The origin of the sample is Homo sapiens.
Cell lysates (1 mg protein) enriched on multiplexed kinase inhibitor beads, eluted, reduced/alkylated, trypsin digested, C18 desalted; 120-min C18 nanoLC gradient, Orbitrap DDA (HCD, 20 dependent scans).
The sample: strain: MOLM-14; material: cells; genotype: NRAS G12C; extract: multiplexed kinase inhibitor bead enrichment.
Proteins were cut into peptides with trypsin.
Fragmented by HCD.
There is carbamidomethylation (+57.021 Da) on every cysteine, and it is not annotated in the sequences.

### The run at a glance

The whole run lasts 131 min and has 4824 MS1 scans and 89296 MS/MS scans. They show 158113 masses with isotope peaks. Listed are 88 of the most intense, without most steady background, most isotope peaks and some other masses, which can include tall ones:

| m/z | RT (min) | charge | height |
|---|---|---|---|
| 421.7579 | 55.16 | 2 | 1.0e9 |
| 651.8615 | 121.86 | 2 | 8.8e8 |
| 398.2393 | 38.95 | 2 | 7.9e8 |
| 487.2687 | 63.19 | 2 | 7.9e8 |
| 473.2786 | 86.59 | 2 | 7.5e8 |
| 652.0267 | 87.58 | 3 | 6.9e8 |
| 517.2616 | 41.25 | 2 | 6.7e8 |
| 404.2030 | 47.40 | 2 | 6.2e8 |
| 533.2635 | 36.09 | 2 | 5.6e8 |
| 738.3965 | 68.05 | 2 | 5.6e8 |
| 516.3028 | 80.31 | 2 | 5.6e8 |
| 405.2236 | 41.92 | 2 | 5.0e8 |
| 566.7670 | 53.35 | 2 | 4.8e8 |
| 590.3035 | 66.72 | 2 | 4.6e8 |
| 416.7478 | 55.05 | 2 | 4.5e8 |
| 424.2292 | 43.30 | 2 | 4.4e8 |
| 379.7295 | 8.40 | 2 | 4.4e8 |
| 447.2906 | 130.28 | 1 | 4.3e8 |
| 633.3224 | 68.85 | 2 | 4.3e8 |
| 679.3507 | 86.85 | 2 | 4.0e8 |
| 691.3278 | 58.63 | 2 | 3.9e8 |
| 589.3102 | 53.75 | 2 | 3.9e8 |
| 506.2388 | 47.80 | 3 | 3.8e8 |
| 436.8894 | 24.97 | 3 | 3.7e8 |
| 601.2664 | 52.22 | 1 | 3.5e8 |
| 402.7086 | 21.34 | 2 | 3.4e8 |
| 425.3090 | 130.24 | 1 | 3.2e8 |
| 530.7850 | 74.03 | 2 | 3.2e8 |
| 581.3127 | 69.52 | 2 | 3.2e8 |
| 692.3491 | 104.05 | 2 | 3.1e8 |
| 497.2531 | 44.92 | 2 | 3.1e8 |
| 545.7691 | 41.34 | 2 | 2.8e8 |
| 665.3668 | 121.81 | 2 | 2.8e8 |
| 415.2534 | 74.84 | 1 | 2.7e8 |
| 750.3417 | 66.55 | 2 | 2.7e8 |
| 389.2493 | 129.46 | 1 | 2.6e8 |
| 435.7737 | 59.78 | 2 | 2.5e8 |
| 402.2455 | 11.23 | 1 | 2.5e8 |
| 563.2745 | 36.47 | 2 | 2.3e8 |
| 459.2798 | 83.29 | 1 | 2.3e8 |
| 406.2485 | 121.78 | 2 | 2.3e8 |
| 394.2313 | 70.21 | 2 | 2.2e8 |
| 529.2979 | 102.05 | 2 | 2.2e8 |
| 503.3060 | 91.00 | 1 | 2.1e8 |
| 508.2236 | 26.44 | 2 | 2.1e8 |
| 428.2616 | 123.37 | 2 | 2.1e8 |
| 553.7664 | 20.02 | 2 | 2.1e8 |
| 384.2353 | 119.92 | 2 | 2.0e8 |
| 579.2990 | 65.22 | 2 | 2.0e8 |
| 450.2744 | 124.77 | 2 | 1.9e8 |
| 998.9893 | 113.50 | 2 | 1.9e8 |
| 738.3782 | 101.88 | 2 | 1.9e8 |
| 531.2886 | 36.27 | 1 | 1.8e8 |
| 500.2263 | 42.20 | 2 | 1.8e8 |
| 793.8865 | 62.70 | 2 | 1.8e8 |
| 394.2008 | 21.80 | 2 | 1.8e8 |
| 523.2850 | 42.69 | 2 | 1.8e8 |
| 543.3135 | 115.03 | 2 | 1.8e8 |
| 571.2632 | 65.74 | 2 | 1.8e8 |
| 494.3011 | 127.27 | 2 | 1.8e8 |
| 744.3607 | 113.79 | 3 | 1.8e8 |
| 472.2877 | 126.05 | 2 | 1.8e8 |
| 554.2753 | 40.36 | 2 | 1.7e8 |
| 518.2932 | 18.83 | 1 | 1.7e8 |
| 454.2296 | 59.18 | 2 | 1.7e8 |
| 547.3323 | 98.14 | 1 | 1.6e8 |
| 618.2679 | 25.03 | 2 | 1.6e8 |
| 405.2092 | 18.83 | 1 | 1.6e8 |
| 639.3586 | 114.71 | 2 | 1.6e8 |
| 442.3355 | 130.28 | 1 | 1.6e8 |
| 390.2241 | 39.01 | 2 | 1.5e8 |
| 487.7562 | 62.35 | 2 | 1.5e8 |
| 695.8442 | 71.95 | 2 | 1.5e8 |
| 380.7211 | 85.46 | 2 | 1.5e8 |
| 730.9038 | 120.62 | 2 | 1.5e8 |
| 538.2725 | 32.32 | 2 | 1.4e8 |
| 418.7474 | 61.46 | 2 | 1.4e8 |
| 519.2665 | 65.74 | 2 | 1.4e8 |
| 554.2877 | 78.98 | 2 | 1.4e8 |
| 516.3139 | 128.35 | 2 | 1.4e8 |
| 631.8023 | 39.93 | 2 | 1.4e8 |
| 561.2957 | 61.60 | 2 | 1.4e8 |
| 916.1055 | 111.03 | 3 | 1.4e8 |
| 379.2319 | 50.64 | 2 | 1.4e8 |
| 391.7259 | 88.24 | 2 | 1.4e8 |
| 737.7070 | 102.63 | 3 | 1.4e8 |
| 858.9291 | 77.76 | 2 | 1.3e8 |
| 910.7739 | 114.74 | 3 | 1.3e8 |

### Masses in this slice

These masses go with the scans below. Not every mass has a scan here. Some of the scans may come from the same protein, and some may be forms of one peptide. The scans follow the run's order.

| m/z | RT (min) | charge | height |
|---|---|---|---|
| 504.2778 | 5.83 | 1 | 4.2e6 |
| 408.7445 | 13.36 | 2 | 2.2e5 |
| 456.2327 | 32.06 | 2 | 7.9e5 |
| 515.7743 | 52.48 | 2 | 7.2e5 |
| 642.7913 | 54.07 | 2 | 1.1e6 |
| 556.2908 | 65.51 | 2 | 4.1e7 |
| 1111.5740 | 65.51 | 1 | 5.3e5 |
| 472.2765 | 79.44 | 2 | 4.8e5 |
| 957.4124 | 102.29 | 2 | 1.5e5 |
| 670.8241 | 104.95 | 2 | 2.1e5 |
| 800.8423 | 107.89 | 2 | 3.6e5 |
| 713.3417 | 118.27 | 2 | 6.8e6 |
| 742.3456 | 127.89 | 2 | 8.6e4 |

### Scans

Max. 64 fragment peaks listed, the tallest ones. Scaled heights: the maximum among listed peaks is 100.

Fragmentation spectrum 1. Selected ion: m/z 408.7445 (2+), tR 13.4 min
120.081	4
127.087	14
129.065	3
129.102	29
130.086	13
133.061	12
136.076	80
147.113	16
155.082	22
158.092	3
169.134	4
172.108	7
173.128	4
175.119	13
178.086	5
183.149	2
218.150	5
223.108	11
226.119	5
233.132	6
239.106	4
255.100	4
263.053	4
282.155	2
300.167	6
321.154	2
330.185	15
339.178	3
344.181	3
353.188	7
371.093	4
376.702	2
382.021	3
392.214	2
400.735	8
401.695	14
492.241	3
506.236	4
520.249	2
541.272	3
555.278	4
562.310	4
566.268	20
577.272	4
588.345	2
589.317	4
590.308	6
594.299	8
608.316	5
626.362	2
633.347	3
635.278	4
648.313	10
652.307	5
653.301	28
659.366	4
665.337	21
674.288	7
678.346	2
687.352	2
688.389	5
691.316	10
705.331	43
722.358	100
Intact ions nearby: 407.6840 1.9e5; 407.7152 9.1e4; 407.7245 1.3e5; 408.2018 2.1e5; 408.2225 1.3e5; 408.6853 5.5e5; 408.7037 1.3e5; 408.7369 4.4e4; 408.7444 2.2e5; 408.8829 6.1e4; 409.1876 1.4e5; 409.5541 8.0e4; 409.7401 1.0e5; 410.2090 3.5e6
Putative IDs:
1. KVELEAK - 65%
2. none of these - 35%
Source protein: Keratin, type II cytoskeletal 5 (KRT5, P13647) (or a close relative), a common contaminant, if the peptide is right
Peak assignments: y1 147.113 | y2 218.150 | y5 589.317 | y6 688.389 | y1-H2O 129.102 | y1-NH3 130.086

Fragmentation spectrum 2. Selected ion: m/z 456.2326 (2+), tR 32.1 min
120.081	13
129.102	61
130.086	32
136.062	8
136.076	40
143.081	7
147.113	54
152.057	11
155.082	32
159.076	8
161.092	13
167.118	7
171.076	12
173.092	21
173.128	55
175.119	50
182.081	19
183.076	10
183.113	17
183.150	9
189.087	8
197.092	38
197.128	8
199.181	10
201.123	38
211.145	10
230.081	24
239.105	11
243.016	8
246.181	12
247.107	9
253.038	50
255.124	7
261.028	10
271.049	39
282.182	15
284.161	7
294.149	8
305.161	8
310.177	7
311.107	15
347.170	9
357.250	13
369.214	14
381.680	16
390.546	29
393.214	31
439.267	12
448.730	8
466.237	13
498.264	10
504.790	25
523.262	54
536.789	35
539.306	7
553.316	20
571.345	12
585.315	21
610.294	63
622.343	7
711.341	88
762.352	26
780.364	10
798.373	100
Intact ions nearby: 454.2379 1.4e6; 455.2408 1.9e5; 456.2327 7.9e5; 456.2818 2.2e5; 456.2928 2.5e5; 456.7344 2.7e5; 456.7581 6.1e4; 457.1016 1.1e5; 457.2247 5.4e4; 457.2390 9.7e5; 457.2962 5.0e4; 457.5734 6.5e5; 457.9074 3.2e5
Putative IDs:
1. ISTSGGSFR - 99%
Source protein: Keratin, type II cytoskeletal 5 (KRT5, P13647) (or a close relative), a common contaminant
Peak assignments: y1 175.119 | y4 466.237 | y5 523.262 | y6 610.294 | y7 711.341 | y8 798.373 | b2 201.123 | y2-NH3 305.161 | y7-H2O^2 347.170 | y8-H2O 780.364 | b2-H2O 183.113 | b3-H2O 284.161 | a2 173.128 | Imm-F 120.081

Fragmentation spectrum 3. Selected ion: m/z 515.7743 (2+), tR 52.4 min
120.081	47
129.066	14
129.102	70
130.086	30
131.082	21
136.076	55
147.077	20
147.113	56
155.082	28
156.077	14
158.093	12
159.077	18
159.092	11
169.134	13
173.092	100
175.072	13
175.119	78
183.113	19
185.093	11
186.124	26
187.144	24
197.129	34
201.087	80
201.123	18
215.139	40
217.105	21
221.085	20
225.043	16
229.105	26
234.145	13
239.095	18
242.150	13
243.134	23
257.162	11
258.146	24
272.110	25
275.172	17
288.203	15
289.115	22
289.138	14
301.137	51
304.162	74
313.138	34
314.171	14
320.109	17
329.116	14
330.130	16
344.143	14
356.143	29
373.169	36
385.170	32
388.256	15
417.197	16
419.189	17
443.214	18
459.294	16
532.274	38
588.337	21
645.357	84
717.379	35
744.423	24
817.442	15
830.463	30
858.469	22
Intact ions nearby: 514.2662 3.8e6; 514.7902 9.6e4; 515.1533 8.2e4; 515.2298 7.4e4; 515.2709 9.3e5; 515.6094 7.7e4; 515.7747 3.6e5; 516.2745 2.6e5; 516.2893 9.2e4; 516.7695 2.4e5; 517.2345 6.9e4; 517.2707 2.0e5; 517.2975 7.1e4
Putative IDs:
1. AELEEALQK - 99%
Source protein: Keratin, type II cytoskeletal 5 (KRT5, P13647) (or a close relative), a common contaminant
Peak assignments: y1 147.113 | y2 275.172 | y3 388.256 | y4 459.294 | y5 588.337 | y6 717.379 | y7 830.463 | b2 201.087 | b3 314.171 | b4 443.214 | y1-H2O 129.102 | y1-NH3 130.086 | y2-H2O 257.162 | y2-NH3 258.146 | a2 173.092 | int. EEA 330.130

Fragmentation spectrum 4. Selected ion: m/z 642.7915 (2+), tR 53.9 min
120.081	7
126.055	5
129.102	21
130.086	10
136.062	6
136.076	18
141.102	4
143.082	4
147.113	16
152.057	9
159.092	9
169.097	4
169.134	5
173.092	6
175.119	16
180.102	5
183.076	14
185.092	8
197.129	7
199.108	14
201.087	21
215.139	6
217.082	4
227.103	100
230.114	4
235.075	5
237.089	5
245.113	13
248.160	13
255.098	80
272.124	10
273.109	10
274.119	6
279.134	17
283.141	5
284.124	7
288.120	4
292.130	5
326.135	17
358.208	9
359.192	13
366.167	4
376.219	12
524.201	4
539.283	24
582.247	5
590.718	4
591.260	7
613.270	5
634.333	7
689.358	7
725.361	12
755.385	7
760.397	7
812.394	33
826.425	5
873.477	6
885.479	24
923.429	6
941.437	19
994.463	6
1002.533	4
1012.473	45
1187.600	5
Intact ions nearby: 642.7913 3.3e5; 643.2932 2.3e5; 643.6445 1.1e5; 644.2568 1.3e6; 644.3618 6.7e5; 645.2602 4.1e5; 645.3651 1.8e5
Putative IDs:
1. [Acetyl]-TEAESWYQTK - 75%
2. none of these - 25%
Source protein: Keratin, type II cytoskeletal 5 (KRT5, P13647) (or a close relative), a common contaminant, if the peptide is right
Peak assignments: y1 147.113 | y2 248.160 | y3 376.219 | y4 539.283 | y5 725.361 | y6 812.394 | y7 941.437 | y8 1012.473 | b2 273.109 | y1-H2O 129.102 | y1-NH3 130.086 | y3-H2O 358.208 | y3-NH3 359.192 | y7-H2O 923.429 | y8-H2O 994.463 | b2-H2O 255.098 | b3-H2O 326.135 | a2 245.113 | int. EA-CO 173.092 | int. EA-H2O 183.076 | int. EA 201.087 | int. ES 217.082 | int. QT 230.114 | int. SW 274.119 | int. AES 288.120 | int. YQ 292.130 | Imm-Y 136.076 | Imm-W 159.092

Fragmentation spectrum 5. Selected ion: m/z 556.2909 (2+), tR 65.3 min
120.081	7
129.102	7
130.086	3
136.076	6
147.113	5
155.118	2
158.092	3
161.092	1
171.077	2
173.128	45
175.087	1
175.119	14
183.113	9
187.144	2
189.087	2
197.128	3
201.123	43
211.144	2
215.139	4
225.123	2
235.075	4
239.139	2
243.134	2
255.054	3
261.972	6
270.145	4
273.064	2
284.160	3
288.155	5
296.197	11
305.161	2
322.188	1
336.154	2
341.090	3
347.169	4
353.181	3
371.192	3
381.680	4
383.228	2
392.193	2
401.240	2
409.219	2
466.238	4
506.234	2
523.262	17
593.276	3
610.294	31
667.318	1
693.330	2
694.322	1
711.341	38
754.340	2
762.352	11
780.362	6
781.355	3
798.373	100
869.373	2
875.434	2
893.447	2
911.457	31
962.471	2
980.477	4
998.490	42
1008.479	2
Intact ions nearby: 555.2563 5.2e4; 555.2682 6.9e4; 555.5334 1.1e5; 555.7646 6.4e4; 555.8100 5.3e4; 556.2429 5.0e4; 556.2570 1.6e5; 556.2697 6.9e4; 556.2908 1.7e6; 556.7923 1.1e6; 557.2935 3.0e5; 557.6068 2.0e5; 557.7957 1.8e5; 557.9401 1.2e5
Against scan 2, the neutral mass is about 200.12 Da heavier. The peaks in common include that scan's b2, y1, y4, y5, y6, y7 and y8.
Putative IDs:
1. ISISTSGGSFR - 99%
Source protein: Keratin, type II cytoskeletal 5 (KRT5, P13647) (or a close relative), a common contaminant
Peak assignments: y1 175.119 | y2 322.188 | y3 409.219 | y4 466.238 | y5 523.262 | y6 610.294 | y7 711.341 | y8 798.373 | y9 911.457 | y10 998.490 | b2 201.123 | b4 401.240 | y1-NH3 158.092 | y2-NH3 305.161 | y3-NH3 392.193 | y5-NH3 506.234 | y7-H2O 693.330 | y7-H2O^2 347.169 | y8-H2O 780.362 | y9-H2O 893.447 | y10-H2O 980.477 | b2-H2O 183.113 | b3-H2O 296.197 | b4-H2O 383.228 | a2 173.128 | int. ST-CO 161.092 | int. ST-H2O 171.077 | int. ST 189.087 | int. SIS-H2O 270.145 | int. SIS 288.155 | Imm-F 120.081

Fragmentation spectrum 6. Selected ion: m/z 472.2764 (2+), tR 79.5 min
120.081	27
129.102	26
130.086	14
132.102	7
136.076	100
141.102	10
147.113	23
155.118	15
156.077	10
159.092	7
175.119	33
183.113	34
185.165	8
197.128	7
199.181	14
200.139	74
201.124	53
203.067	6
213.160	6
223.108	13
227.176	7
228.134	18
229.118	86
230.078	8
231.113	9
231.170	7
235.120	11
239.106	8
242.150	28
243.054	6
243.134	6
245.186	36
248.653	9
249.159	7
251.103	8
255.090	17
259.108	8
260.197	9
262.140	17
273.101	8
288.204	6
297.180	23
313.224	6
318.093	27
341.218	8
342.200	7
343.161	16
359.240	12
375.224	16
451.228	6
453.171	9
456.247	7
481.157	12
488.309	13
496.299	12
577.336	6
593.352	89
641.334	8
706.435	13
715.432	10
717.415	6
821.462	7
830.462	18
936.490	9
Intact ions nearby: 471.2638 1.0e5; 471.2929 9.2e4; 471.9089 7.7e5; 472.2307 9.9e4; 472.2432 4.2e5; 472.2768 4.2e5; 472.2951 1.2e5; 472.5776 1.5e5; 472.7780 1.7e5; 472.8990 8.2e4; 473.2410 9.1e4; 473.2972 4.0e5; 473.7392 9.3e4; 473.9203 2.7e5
Putative IDs:
1. LDNILLDK - 99%
Source protein: Protein kinase C theta type (PRKCQ, Q04759)
Peak assignments: y1 147.113 | y2 262.140 | y3 375.224 | y4 488.309 | y6 715.432 | y7 830.462 | b2 229.118 | b3 343.161 | b4 456.247 | y1-H2O 129.102 | y1-NH3 130.086 | a2 201.124 | int. NIL 341.218 | int. LLD 342.200
Probably mixed in: NLYSDDIPHALR/3 at m/z 471.91, with y1 175.119 | b2 228.134 | y2 288.204 | y3 359.240 | y4 496.299 | y5 593.352 | y6 706.435 | y7 821.462 | y8 936.490

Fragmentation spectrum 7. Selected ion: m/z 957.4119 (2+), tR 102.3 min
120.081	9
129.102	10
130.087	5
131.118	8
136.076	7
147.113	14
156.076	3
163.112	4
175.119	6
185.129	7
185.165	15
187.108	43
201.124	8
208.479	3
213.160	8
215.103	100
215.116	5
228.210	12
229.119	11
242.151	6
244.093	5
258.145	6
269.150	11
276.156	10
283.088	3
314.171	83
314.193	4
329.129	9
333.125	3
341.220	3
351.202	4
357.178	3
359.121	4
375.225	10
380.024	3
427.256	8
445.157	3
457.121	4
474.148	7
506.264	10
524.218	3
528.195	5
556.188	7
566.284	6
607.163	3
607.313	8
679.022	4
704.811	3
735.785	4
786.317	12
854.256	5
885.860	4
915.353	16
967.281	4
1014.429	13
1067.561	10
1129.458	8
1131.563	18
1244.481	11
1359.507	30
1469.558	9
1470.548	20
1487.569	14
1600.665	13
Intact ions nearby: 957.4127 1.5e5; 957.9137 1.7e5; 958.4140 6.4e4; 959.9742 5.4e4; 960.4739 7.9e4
Putative IDs:
1. DVVLM[Oxidation]DDDVECTMVEK - 98%
Source protein: Protein kinase C theta type (PRKCQ, Q04759)
Peak assignments: y1 147.113 | y2 276.156 | y3 375.225 | y4 506.264 | y5 607.313 | y12 1487.569 | y13 1600.665 | b2 215.103 | b3 314.171 | b4 427.256 | y1-H2O 129.102 | y1-NH3 130.087 | y2-H2O 258.145 | y12-H2O 1469.558 | y12-NH3 1470.548 | a2 187.108 | int. VL-CO 185.165 | int. VE-CO 201.124 | int. VL 213.160 | int. VE 229.119 | int. DDDV 445.157

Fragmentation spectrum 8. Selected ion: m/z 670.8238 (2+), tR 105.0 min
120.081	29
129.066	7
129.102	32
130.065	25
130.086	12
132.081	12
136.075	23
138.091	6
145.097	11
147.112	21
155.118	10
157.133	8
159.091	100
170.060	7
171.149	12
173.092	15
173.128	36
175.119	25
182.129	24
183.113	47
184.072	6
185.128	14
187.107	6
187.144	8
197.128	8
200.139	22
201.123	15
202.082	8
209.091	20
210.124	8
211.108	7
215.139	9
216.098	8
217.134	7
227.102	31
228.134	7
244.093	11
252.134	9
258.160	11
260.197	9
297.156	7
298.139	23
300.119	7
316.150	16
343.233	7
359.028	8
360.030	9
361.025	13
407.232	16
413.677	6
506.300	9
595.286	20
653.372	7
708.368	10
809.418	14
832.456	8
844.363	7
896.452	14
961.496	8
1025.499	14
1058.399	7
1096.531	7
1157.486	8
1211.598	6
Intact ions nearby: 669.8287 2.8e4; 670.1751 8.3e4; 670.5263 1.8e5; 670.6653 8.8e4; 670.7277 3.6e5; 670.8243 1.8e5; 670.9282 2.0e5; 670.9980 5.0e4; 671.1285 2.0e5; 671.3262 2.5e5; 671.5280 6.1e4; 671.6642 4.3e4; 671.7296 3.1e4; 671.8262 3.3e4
Putative IDs:
1. [Acetyl]-TTAENEFVM[Oxidation]LK - 90%
Source protein: Keratin, type II cytoskeletal 5 (KRT5, P13647) (or a close relative), a common contaminant
Peak assignments: y1 147.112 | y2 260.197 | y3 407.232 | y4 506.300 | y5 653.372 | y7 896.452 | y8 1025.499 | y9 1096.531 | b3 316.150 | y1-H2O 129.102 | y1-NH3 130.086 | y3-CH4SO 343.233 | y7-CH4SO 832.456 | y8-CH4SO 961.496 | b2-H2O 227.102 | b3-H2O 298.139 | Imm-F 120.081

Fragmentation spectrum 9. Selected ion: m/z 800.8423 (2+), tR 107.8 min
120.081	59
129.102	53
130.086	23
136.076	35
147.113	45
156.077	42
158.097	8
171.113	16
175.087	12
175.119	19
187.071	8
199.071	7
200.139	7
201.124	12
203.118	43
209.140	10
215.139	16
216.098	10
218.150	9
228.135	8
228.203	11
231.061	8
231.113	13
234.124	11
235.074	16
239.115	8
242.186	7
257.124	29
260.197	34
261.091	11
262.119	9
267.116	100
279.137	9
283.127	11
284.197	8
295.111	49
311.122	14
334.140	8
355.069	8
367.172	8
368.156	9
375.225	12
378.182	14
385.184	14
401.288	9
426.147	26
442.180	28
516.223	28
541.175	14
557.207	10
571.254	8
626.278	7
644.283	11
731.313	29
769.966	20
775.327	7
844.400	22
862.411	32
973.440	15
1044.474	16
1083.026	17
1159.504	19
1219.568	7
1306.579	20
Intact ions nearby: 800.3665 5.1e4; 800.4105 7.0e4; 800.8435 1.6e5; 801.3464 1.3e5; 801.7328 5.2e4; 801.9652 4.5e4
Putative IDs:
1. M[Oxidation]FFDAELSQMQTH - 99%
Source protein: Keratin, type II cytoskeletal 5 (KRT5, P13647) (or a close relative), a common contaminant
Peak assignments: y1 156.077 | y2 257.124 | y3 385.184 | y4 516.223 | y5 644.283 | y6 731.313 | y7 844.400 | y8 973.440 | y9 1044.474 | y10 1159.504 | y11 1306.579 | b2 295.111 | b3 442.180 | b4 557.207 | y2-H2O 239.115 | y3-H2O 367.172 | y3-NH3 368.156 | y10-H2O^2 571.254 | b2-CH4SO 231.113 | b3-CH4SO 378.182 | a2 267.116 | int. DA 187.071 | int. LS 201.124 | int. SQ 216.098 | int. FDA 334.140 | Imm-F 120.081

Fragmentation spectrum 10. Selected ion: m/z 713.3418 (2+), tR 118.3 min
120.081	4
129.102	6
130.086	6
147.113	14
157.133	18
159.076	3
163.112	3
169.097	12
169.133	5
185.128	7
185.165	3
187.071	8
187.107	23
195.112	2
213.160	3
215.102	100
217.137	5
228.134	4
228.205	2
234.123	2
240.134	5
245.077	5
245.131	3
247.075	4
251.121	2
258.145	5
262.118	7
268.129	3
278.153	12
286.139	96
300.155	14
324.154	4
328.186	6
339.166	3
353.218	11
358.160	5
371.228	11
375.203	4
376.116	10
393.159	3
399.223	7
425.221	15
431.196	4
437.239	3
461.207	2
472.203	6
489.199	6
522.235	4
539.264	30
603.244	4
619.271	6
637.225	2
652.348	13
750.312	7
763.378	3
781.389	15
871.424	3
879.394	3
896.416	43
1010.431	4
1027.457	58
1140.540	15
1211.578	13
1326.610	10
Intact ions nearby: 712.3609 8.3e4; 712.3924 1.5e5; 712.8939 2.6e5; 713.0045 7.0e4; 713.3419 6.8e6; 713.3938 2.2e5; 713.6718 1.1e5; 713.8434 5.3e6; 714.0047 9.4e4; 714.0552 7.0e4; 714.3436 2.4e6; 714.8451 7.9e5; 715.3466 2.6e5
Putative IDs:
1. VDALMDEINFMK - 99%
Source protein: Keratin, type II cytoskeletal 5 (KRT5, P13647) (or a close relative), a common contaminant
Peak assignments: y1 147.113 | y2 278.153 | y3 425.221 | y4 539.264 | y5 652.348 | y6 781.389 | y7 896.416 | y8 1027.457 | y9 1140.540 | y10 1211.578 | y11 1326.610 | b2 215.102 | b3 286.139 | b4 399.223 | y1-H2O 129.102 | y1-NH3 130.086 | y4-NH3 522.235 | y6-H2O 763.378 | y7-NH3 879.394 | y8-NH3 1010.431 | b3-H2O 268.129 | a2 187.107 | a3 258.145 | a4 371.228 | int. AL-CO 157.133 | int. DA-CO 159.076 | int. AL 185.128 | int. DA 187.071 | int. LM-CO 217.137 | int. IN 228.134 | int. NF-CO 234.123 | int. DE 245.077 | int. LM 245.131 | int. MD 247.075 | int. NF 262.118 | int. DAL 300.155 | int. DEI 358.160 | int. INF 375.203 | int. MDE 376.116 | int. NFM 393.159 | int. DALM 431.196 | int. DEIN 472.203 | int. LMDE 489.199 | Imm-F 120.081

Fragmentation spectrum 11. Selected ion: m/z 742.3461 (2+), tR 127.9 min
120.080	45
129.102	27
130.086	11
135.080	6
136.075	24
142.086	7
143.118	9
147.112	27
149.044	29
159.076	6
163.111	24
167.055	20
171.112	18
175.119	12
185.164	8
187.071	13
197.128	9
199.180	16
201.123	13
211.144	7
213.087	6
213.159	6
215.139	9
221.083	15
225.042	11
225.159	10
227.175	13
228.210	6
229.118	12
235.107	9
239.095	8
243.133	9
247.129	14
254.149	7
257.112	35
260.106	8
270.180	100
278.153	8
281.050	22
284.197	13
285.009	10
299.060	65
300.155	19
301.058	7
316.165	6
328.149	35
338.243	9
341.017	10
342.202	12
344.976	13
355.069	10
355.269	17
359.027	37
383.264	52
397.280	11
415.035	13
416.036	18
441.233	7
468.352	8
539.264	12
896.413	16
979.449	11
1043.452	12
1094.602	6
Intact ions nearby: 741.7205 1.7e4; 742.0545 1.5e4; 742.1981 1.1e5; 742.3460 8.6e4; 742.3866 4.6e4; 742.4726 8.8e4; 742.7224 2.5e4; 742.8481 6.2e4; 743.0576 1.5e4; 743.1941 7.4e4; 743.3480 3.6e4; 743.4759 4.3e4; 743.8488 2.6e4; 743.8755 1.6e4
Compared with scan 10, this peptide measures about 58.01 Da heavier. Shared peaks include that scan's y1, y2, y4 and y7.
Putative IDs:
1. [Acetyl]-VDALM[Oxidation]DEINFMK - 85%
2. none of these - 15%
Source protein: Keratin, type II cytoskeletal 5 (KRT5, P13647) (or a close relative), a common contaminant
Peak assignments: y1 147.112 | y2 278.153 | y4 539.264 | y7 896.413 | y8 1043.452 | b1 142.086 | b2 257.112 | b3 328.149 | b4 441.233 | y1-H2O 129.102 | y1-NH3 130.086 | y8-CH4SO 979.449 | a2 229.118 | a3 300.155 | Imm-F 120.080

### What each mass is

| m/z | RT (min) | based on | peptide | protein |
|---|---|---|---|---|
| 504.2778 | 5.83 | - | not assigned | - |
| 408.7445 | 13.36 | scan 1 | KVELEAK (uncertain) | KRT5 (or a close relative), a contaminant, if the peptide is right |
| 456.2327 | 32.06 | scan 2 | ISTSGGSFR | KRT5 (or a close relative), a contaminant |
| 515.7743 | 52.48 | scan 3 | AELEEALQK | KRT5 (or a close relative), a contaminant |
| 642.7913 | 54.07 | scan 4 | [Acetyl]-TEAESWYQTK (uncertain) | KRT5 (or a close relative), a contaminant, if the peptide is right |
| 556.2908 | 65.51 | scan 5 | ISISTSGGSFR | KRT5 (or a close relative), a contaminant |
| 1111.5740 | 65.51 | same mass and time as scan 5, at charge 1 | ISISTSGGSFR | KRT5 (or a close relative), a contaminant |
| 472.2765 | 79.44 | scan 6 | LDNILLDK | PRKCQ |
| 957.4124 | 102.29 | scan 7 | DVVLM[Oxidation]DDDVECTMVEK | PRKCQ |
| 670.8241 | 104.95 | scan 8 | [Acetyl]-TTAENEFVM[Oxidation]LK | KRT5 (or a close relative), a contaminant |
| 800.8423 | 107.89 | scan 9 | M[Oxidation]FFDAELSQMQTH | KRT5 (or a close relative), a contaminant |
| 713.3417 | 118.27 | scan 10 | VDALMDEINFMK | KRT5 (or a close relative), a contaminant |
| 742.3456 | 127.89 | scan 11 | [Acetyl]-VDALM[Oxidation]DEINFMK | KRT5 (or a close relative), a contaminant |

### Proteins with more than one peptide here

- Scans 2, 3, 5, 8, 9, 10 and 11: 6 peptides of Keratin, type II cytoskeletal 5 (KRT5, P13647), a common contaminant. These scans cover residues 74-84, 266-276, 293-317 and 433-441 of its 590 residues. 1 of the peptides could also come from a close relative. Scans 1 and 4 may belong here too.
- Scans 6 and 7: 2 peptides of Protein kinase C theta type (PRKCQ, Q04759). These scans cover residues 414-429 and 507-514 of its 706 residues.